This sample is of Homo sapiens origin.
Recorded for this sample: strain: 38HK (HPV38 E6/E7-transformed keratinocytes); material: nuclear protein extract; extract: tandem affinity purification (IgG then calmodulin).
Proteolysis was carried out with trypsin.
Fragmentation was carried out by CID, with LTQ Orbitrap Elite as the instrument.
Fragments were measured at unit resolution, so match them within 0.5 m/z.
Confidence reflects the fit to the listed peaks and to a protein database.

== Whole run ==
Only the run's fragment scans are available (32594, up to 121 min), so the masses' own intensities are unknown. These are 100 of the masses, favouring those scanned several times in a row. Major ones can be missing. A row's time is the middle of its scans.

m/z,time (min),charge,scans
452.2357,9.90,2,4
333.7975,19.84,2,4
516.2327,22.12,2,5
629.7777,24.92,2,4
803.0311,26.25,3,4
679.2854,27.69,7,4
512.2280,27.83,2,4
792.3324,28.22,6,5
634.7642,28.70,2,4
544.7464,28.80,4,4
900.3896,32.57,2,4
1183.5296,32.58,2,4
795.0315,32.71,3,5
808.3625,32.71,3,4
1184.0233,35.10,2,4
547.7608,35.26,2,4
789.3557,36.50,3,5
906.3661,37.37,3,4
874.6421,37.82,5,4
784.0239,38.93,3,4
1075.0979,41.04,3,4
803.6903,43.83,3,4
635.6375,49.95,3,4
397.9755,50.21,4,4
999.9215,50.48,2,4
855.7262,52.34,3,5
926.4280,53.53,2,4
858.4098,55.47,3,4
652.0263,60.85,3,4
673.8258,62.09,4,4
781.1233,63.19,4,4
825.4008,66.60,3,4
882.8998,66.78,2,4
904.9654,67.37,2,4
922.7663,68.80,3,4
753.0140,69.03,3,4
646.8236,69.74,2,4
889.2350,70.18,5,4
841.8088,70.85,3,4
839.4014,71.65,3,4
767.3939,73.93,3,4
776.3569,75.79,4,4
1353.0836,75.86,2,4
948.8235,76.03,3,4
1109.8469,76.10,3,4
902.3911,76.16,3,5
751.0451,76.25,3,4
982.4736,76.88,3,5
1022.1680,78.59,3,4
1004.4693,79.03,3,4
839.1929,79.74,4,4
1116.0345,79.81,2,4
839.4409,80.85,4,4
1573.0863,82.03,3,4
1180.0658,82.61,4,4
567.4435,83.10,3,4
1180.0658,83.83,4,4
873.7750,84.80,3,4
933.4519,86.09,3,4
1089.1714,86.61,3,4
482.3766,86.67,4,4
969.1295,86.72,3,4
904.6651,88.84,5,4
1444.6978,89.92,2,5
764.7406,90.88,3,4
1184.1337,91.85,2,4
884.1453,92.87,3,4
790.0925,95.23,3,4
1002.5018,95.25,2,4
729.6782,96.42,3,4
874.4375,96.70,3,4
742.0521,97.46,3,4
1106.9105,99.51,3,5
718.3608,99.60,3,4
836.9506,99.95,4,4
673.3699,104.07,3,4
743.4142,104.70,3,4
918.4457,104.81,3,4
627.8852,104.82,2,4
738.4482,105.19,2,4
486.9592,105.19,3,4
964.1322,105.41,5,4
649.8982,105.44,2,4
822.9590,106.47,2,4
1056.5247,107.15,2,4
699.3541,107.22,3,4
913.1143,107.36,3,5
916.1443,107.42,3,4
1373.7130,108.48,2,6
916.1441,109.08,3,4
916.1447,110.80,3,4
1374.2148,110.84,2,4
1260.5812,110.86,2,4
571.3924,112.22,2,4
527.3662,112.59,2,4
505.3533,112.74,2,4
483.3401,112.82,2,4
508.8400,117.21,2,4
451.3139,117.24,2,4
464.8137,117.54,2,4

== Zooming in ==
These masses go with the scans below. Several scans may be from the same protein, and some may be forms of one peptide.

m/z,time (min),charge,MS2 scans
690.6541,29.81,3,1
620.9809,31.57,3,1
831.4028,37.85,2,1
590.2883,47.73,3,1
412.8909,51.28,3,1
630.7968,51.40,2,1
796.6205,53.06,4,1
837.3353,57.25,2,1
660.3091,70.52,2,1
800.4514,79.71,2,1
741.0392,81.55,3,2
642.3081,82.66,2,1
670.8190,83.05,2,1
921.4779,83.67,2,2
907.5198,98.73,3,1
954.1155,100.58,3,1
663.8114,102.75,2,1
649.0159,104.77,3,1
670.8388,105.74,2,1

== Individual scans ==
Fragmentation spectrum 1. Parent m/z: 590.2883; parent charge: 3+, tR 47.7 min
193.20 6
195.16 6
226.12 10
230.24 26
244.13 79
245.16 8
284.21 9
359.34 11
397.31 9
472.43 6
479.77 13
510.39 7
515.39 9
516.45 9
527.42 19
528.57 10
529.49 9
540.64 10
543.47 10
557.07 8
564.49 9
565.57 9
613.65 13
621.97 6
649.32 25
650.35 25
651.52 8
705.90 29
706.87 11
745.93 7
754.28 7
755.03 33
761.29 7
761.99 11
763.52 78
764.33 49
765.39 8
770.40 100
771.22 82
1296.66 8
Putative peptide: TQELAFATHQDPADPK
Reliability: 0.99
Source protein: Dedicator of cytokinesis protein 7 (DOCK7, Q96N67)
Explained peaks:
* 244.13 = y2
* 527.42 = y5
* 770.40 = y7
* 540.64 = y10++
* 649.32 = y12++
* 557.07 = y15+++
* 230.24 = b2
* 472.43 = b4
* 543.47 = b5
* 564.49 = b10++
* 621.97 = b11++
* 763.52 = b14++
* 510.39 = y5-NH3
* 515.39 = a5
* 359.34 = y3 or b3
* 705.90 = y13++ or b13++

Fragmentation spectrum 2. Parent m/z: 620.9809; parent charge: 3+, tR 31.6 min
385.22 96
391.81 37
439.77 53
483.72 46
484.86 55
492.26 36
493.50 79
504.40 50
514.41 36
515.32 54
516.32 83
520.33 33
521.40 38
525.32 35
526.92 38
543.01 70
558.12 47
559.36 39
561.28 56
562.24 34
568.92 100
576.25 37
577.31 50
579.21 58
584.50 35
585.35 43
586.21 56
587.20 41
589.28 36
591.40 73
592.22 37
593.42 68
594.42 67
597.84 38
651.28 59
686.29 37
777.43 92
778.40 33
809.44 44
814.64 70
Putative peptide: AKEPVGAGVSSTSENNVSK
Reliability: 0.99
Source protein: Isoform 3 of Kinesin-like protein KIF1B (KIF1B, O60333-3)
Explained peaks:
* 561.28 = y5
* 777.43 = y7
* 526.92 = y10++
* 576.25 = y11++
* 525.32 = b5
* 809.44 = b9
* 492.26 = b11++
* 543.01 = b12++
* 586.21 = b13++
* 814.64 = b17++
* 778.40 = y7 isotope

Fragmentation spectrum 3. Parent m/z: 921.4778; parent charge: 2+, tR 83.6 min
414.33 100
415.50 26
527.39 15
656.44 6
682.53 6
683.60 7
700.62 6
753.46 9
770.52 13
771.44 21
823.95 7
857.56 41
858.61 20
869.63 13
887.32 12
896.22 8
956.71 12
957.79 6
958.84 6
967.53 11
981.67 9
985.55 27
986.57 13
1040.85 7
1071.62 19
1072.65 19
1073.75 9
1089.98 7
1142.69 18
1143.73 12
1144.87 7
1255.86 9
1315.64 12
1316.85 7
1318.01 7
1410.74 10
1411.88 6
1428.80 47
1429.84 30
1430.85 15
Putative peptide: SEGALELADVSNELPGLK
Reliability: 0.99
Source protein: RNA cytosine C(5)-methyltransferase NSUN2 (NSUN2, Q08J23)
Explained peaks:
* 414.33 = y4
* 527.39 = y5
* 656.44 = y6
* 770.52 = y7
* 857.56 = y8
* 956.71 = y9
* 1071.62 = y10
* 1142.69 = y11
* 1255.86 = y12
* 700.62 = b7
* 771.44 = b8
* 985.55 = b10
* 1315.64 = b13
* 1428.80 = b14
* 682.53 = b7-H2O
* 967.53 = b10-H2O
* 1410.74 = b14-H2O
* 753.46 = b8-H2O or y7-NH3
* 415.50 = y4 isotope
* 858.61 = y8 isotope
* 957.79 = y9 isotope
* 986.57 = b10 isotope
* 1143.73 = y11 isotope
* 1429.84 = b14 isotope

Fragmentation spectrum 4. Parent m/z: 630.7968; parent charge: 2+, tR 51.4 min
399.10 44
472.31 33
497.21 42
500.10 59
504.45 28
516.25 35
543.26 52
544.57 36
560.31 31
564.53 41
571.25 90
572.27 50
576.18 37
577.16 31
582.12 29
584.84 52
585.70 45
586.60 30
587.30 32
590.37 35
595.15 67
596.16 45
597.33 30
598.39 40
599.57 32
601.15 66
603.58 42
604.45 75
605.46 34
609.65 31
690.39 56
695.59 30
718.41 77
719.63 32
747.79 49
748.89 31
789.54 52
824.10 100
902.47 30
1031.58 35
Putative peptide: TQELAFATHQD
Reliability: 0.99
Source protein: Dedicator of cytokinesis protein 7 (DOCK7, Q96N67)
Explained peaks:
* 399.10 = y3
* 500.10 = y4
* 571.25 = y5
* 718.41 = y6
* 789.54 = y7
* 902.47 = y8
* 1031.58 = y9
* 516.25 = y9++
* 472.31 = b4
* 543.26 = b5
* 690.39 = b6

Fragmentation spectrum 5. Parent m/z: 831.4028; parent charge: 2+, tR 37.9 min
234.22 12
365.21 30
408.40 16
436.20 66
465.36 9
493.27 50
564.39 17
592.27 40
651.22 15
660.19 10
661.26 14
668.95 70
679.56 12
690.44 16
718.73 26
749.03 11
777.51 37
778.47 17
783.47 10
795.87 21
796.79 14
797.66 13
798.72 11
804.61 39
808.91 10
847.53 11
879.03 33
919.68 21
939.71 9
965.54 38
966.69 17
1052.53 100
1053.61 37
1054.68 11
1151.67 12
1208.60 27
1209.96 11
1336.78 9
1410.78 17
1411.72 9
Putative peptide: EPVGAGVSSTSENNVSK
Reliability: 0.99
Source protein: Isoform 3 of Kinesin-like protein KIF1B (KIF1B, O60333-3)
Explained peaks:
* 234.22 = y2
* 690.44 = y6
* 777.51 = y7
* 965.54 = y9
* 1052.53 = y10
* 1151.67 = y11
* 1208.60 = y12
* 1336.78 = y14
* 668.95 = y14++
* 718.73 = y15++
* 365.21 = b4-H2O
* 436.20 = b5-H2O
* 493.27 = b6-H2O
* 592.27 = b7-H2O
* 1410.78 = b15-H2O
* 778.47 = y7 isotope
* 966.69 = y9 isotope
* 1053.61 = y10 isotope

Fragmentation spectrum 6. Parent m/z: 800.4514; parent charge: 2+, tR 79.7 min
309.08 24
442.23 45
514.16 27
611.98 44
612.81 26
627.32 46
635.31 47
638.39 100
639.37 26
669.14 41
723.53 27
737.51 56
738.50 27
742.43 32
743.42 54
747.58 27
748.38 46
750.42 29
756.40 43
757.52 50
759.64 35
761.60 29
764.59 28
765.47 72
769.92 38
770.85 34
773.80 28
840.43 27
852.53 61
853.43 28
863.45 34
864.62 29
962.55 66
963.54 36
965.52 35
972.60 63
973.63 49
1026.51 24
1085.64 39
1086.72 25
Putative peptide: (+43.01)-GHAVNLLDVPVPVAR
Reliability: 0.80
Source protein: Dynamin-1-like protein (DNM1L, O00429), if the peptide is right
Explained peaks:
* 442.23 = y4
* 638.39 = y6
* 737.51 = y7
* 852.53 = y8
* 965.52 = y9
* 750.42 = y14++
* 309.08 = b3
* 635.31 = b6
* 748.38 = b7
* 863.45 = b8
* 962.55 = b9
* 639.37 = y6 isotope
* 738.50 = y7 isotope
* 853.43 = y8 isotope
* 963.54 = b9 isotope

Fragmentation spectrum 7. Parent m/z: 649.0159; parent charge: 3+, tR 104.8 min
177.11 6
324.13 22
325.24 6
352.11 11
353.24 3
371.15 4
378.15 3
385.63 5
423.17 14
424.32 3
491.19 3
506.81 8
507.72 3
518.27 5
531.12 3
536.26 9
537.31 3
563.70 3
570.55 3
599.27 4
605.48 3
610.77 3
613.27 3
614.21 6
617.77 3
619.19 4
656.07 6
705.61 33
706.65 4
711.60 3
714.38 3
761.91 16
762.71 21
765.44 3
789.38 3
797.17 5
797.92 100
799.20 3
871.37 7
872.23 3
Putative peptide: (+57.02)-FFALVNALDEHLFPVR
Reliability: 0.85
Source protein: Dedicator of cytokinesis protein 7 (DOCK7, Q96N67)
Explained peaks:
* 371.15 = y3
* 506.81 = y8++
* 705.61 = y12++
* 761.91 = y13++
* 797.92 = y14++
* 352.11 = b2
* 423.17 = b3
* 536.26 = b4
* 714.38 = b12++
* 177.11 = a1
* 324.13 = a2
* 424.32 = b3 isotope
* 537.31 = b4 isotope

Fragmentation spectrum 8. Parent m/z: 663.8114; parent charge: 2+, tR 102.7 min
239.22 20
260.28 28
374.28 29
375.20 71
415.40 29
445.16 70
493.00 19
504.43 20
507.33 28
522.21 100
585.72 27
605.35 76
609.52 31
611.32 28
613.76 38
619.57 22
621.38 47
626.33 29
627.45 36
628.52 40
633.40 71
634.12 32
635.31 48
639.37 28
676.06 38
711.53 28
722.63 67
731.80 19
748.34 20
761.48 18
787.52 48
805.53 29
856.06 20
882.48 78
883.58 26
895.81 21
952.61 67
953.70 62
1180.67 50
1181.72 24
Putative peptide: (+43.01)-GSWAC(+57.02)SIFDLK
Reliability: 0.90
Source protein: Dedicator of cytokinesis protein 7 (DOCK7, Q96N67)
Explained peaks:
* 260.28 = y2
* 375.20 = y3
* 522.21 = y4
* 635.31 = y5
* 722.63 = y6
* 882.48 = y7
* 374.28 = b3
* 445.16 = b4
* 605.35 = b5
* 805.53 = b7
* 952.61 = b8
* 1180.67 = b10
* 504.43 = y4-H2O
* 787.52 = b7-H2O
* 883.58 = y7 isotope
* 1181.72 = b10 isotope

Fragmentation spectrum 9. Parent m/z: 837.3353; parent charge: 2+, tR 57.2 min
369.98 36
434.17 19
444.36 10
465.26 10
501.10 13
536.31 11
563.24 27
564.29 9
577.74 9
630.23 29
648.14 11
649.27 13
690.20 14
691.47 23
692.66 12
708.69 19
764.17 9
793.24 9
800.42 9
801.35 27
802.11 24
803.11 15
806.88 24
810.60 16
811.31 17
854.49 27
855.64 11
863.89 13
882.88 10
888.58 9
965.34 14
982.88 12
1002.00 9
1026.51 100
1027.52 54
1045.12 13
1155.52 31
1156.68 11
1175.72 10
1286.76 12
Putative peptide: EEEMEGDYQETWK
Reliability: 0.99
Source protein: Elongin-A (ELOA, Q14241)
Explained peaks:
* 434.17 = y3
* 563.24 = y4
* 691.47 = y5
* 854.49 = y6
* 1026.51 = y8
* 1155.52 = y9
* 1286.76 = y10
* 648.14 = b5
* 369.98 = b3-H2O
* 501.10 = b4-H2O
* 630.23 = b5-H2O
* 965.34 = b8-H2O
* 564.29 = y4 isotope
* 692.66 = y5 isotope
* 855.64 = y6 isotope
* 1027.52 = y8 isotope
* 1156.68 = y9 isotope

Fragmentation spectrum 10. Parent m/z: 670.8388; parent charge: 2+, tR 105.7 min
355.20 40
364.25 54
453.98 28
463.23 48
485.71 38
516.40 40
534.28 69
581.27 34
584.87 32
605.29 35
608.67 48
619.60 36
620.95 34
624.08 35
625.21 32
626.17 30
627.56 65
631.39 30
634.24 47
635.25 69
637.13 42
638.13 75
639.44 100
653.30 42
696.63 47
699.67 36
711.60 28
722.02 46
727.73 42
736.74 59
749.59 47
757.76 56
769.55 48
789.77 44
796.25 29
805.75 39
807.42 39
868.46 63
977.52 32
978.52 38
Putative peptide: (+43.01)-LVMSYVAAVC(+57.02)GK
Reliability: 0.40
Source protein: Unconventional myosin-Ib (MYO1B, O43795) (or a close relative), if the peptide is right
Explained peaks:
* 364.25 = y3
* 463.23 = y4
* 534.28 = y5
* 605.29 = y6
* 807.42 = b7
* 977.52 = b9

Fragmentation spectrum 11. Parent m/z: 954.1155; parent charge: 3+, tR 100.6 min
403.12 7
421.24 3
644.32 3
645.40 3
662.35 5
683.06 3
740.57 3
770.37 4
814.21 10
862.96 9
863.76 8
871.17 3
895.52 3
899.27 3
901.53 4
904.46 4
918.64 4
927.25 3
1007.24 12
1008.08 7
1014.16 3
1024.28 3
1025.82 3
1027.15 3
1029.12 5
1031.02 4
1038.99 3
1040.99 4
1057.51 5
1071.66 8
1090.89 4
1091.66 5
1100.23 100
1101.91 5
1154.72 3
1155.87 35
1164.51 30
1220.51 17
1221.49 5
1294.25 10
Putative peptide: WSFLQGQ(+0.98)DSAIFDLGHLYEEYQGR
Reliability: 0.45
Lower-ranked matches: WSFLQGQDSAIFDLGHLYEEYQ(+0.98)GR (confidence 0.20)
Same sequence; the site is what is uncertain.
Source protein: Keratin, type II cytoskeletal 80 (KRT80, Q6KB66) (or a close relative), if the peptide is right
Explained peaks (best match):
* 1057.51 = y8
* 1007.24 = y17++
* 1071.66 = y18++
* 1100.23 = y19++
* 1164.51 = y20++
* 1220.51 = y21++
* 1294.25 = y22++
* 421.24 = b3
* 662.35 = b5
* 403.12 = b3-H2O
* 644.32 = b5-H2O
* 645.40 = b5-NH3
* 814.21 = y13++ or y21+++

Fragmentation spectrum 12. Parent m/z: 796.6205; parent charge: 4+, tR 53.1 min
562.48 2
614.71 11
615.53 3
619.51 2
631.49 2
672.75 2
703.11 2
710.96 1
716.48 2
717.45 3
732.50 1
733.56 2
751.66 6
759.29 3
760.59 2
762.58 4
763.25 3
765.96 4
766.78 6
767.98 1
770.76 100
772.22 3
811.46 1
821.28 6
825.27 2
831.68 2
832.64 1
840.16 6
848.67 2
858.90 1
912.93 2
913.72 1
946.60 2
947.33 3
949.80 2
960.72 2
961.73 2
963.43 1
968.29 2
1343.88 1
Putative peptide: unknown

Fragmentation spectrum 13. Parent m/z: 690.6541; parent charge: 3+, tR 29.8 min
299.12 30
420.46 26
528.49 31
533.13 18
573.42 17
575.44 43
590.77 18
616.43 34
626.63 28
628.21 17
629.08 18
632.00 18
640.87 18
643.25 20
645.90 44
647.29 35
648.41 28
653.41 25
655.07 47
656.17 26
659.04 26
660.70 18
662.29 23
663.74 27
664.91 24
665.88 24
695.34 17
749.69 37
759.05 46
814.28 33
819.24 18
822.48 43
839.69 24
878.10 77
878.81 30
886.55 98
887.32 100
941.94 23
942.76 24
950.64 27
Putative peptide: (+57.02)-LQQQQRPEDAEDGAEGGGK
Reliability: 0.35
Source protein: RNA cytosine C(5)-methyltransferase NSUN2 (NSUN2, Q08J23), if the peptide is right
Explained peaks:
* 575.44 = y7
* 616.43 = y13++
* 822.48 = y16++
* 886.55 = y17++
* 950.64 = y18++
* 299.12 = b2
* 839.69 = b6
* 420.46 = b6++
* 590.77 = b9++
* 626.63 = b10++

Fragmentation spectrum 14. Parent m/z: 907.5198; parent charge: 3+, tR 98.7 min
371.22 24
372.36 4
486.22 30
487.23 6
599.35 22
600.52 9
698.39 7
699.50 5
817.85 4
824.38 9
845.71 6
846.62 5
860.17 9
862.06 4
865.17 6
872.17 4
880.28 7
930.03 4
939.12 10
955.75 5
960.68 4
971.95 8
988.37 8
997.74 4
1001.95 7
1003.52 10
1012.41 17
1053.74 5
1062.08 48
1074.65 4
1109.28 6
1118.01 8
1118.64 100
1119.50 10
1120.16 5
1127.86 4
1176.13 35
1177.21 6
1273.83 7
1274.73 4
Putative peptide: (+57.02)-GVLRPGTALVLLEAQAATGFVIDPVR
Reliability: 0.35
Source protein: Epiplakin (EPPK1, P58107), if the peptide is right
Explained peaks:
* 371.22 = y3
* 486.22 = y4
* 599.35 = y5
* 698.39 = y6
* 1003.52 = y9
* 1074.65 = y10
* 824.38 = b16++
* 1012.41 = b20++
* 1062.08 = b21++
* 1118.64 = b22++
* 1176.13 = b23++
* 1109.28 = b22-H2O++
* 372.36 = y3 isotope
* 487.23 = y4 isotope
* 600.52 = y5 isotope

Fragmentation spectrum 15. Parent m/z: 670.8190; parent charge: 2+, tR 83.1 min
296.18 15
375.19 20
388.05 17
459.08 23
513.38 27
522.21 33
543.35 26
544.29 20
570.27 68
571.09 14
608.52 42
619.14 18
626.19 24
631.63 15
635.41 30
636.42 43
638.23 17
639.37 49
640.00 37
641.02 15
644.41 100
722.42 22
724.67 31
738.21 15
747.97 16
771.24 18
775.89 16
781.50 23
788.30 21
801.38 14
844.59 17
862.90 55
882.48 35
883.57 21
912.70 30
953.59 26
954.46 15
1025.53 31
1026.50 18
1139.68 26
Compared with scan 8, this peptide measures about 14.02 Da heavier. Shared peaks include that scan's y3, y4, y5, y6 and y7. Shifted by that mass: scan 8's b3 to 388.05, b4 to 459.08, b5 to 619.14.
Putative peptide: (+57.02)-GSWAC(+57.02)SIFDLK
Reliability: 0.65
Source protein: Dedicator of cytokinesis protein 7 (DOCK7, Q96N67), if the peptide is right
Explained peaks:
* 375.19 = y3
* 522.21 = y4
* 635.41 = y5
* 722.42 = y6
* 882.48 = y7
* 953.59 = y8
* 1139.68 = y9
* 570.27 = y9++
* 388.05 = b3
* 459.08 = b4
* 619.14 = b5
* 801.38 = b7-H2O
* 883.57 = y7 isotope
* 954.46 = y8 isotope

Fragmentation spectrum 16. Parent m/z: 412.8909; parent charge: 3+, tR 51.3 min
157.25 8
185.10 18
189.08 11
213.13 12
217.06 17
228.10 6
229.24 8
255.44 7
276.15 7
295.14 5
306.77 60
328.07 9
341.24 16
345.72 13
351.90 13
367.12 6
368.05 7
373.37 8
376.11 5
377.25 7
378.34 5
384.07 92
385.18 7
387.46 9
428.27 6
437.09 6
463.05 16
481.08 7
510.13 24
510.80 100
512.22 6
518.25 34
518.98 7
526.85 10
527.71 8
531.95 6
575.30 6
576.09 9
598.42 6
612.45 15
Putative peptide: SPQDEGLHLLK
Reliability: 0.99
Source protein: [F-actin]-monooxygenase MICAL3 (MICAL3, Q7RTP6)
Explained peaks:
* 373.37 = y3
* 510.13 = y4
* 463.05 = y8++
* 526.85 = y9++
* 351.90 = y9+++
* 575.30 = y10++
* 384.07 = y10+++
* 185.10 = b2
* 428.27 = b4
* 295.14 = b3-H2O

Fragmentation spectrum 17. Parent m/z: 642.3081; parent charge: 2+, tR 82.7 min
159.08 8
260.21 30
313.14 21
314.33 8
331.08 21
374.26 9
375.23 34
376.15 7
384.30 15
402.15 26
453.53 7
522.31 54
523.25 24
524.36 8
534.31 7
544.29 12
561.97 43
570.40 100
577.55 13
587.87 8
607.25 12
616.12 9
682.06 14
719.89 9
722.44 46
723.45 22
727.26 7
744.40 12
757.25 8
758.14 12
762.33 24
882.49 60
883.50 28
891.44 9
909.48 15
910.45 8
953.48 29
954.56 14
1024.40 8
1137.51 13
Compared with scan 8, the neutral mass is about 43.01 Da lighter. The peaks in common include scan 8's y2, y3, y4, y6 and y7. Shifted by that mass: that scan's b3 to 331.08, b4 to 402.15, b7 to 762.33, b8 to 909.48, b10 to 1137.51.
Putative peptide: GSWAC(+57.02)SIFDLK
Reliability: 0.99
Source protein: Dedicator of cytokinesis protein 7 (DOCK7, Q96N67)
Explained peaks:
* 260.21 = y2
* 375.23 = y3
* 522.31 = y4
* 722.44 = y6
* 882.49 = y7
* 953.48 = y8
* 570.40 = y9++
* 331.08 = b3
* 402.15 = b4
* 762.33 = b7
* 909.48 = b8
* 1024.40 = b9
* 1137.51 = b10
* 313.14 = b3-H2O
* 384.30 = b4-H2O
* 544.29 = b5-H2O
* 744.40 = b7-H2O
* 891.44 = b8-H2O
* 374.26 = a4
* 534.31 = a5
* 159.08 = immonium W
* 376.15 = y3 isotope
* 523.25 = y4 isotope
* 723.45 = y6 isotope
* 883.50 = y7 isotope
* 910.45 = b8 isotope
* 954.56 = y8 isotope

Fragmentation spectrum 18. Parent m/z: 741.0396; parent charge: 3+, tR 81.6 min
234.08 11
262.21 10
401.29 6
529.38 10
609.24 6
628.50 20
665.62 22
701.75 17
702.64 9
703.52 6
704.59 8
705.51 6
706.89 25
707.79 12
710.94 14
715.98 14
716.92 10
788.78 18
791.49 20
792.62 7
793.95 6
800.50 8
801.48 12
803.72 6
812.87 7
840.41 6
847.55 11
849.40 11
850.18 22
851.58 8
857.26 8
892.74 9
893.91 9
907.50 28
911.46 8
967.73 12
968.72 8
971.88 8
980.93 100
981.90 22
Putative peptide: (+57.02)-GFFDPNTHENLTYVQLLR
Reliability: 0.65
Source protein: Epiplakin (EPPK1, P58107), if the peptide is right
Explained peaks:
* 401.29 = y3
* 529.38 = y4
* 628.50 = y5
* 791.49 = y6
* 892.74 = y7
* 849.40 = y14++
* 980.93 = y16++
* 262.21 = b2
* 665.62 = b11++
* 715.98 = b12++
* 967.73 = b16++
* 706.89 = b12-H2O++
* 792.62 = y6 isotope

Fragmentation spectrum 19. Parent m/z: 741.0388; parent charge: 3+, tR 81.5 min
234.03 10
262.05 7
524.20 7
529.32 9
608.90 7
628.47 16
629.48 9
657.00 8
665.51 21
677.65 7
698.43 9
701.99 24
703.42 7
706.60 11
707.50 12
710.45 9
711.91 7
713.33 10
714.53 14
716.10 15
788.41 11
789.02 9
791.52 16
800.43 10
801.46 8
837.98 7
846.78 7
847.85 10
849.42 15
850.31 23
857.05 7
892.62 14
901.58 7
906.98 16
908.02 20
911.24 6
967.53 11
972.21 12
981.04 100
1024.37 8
Putative peptide: (+57.02)-GFFDPNTHENLTYVQLLR
Reliability: 0.70
Source protein: Epiplakin (EPPK1, P58107), if the peptide is right
Explained peaks:
* 529.32 = y4
* 628.47 = y5
* 791.52 = y6
* 892.62 = y7
* 849.42 = y14++
* 906.98 = y15++
* 703.42 = y17+++
* 262.05 = b2
* 524.20 = b4
* 608.90 = b10++
* 665.51 = b11++
* 716.10 = b12++
* 846.78 = b14++
* 911.24 = b15++
* 967.53 = b16++
* 1024.37 = b17++
* 788.41 = b13-H2O++
* 837.98 = b14-H2O++
* 234.03 = a2

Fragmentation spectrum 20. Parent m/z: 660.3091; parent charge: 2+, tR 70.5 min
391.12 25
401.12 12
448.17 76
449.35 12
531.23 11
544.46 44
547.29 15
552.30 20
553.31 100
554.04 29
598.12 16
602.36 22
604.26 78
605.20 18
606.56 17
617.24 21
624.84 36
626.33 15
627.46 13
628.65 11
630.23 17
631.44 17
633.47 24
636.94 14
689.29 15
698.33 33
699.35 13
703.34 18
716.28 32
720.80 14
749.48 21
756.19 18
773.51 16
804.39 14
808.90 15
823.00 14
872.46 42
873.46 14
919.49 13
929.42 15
Putative peptide: DVWDTVGVGDEK
Reliability: 0.99
Source protein: Isoform 3 of Kinesin-like protein KIF1B (KIF1B, O60333-3)
Explained peaks:
* 391.12 = y3
* 448.17 = y4
* 547.29 = y5
* 604.26 = y6
* 703.34 = y7
* 804.39 = y8
* 919.49 = y9
* 553.31 = y10++
* 401.12 = b3
* 617.24 = b5
* 716.28 = b6
* 872.46 = b8
* 929.42 = b9
* 698.33 = b6-H2O
* 449.35 = y4 isotope
* 605.20 = y6 isotope
* 699.35 = b6-H2O isotope
* 873.46 = b8 isotope

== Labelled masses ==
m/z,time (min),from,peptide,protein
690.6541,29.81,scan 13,(+57.02)-LQQQQRPEDAEDGAEGGGK (only a guess),"NSUN2, if the peptide is right"
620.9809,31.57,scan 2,AKEPVGAGVSSTSENNVSK,KIF1B
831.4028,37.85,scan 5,EPVGAGVSSTSENNVSK,KIF1B
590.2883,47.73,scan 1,TQELAFATHQDPADPK,DOCK7
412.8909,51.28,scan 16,SPQDEGLHLLK,MICAL3
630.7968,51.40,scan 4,TQELAFATHQD,DOCK7
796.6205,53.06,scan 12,unlabelled,-
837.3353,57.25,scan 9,EEEMEGDYQETWK,ELOA
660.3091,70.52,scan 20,DVWDTVGVGDEK,KIF1B
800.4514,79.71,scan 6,(+43.01)-GHAVNLLDVPVPVAR (uncertain),"DNM1L, if the peptide is right"
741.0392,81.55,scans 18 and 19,(+57.02)-GFFDPNTHENLTYVQLLR (uncertain),"EPPK1, if the peptide is right"
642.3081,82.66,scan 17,GSWAC(+57.02)SIFDLK,DOCK7
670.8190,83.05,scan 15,(+57.02)-GSWAC(+57.02)SIFDLK (uncertain),"DOCK7, if the peptide is right"
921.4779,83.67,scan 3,SEGALELADVSNELPGLK,NSUN2
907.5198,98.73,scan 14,(+57.02)-GVLRPGTALVLLEAQAATGFVIDPVR (only a guess),"EPPK1, if the peptide is right"
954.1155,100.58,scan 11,WSFLQGQ(+0.98)DSAIFDLGHLYEEYQGR (only a guess),"KRT80 (or a close relative), if the peptide is right"
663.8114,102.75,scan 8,(+43.01)-GSWAC(+57.02)SIFDLK,DOCK7
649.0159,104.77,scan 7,(+57.02)-FFALVNALDEHLFPVR,DOCK7
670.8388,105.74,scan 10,(+43.01)-LVMSYVAAVC(+57.02)GK (only a guess),"MYO1B (or a close relative), if the peptide is right"

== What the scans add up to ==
- Scans 1, 4, 7, 8 and 17: 4 peptides of Dedicator of cytokinesis protein 7 (DOCK7, Q96N67). These scans cover residues 189-199, 740-755 and 2004-2019 of its 2140 residues. Scan 15 may belong here too.
- Scans 2, 5 and 20: 3 peptides of Isoform 3 of Kinesin-like protein KIF1B (KIF1B, O60333-3). These scans cover residues 791-802 and 874-892 of its 1153 residues.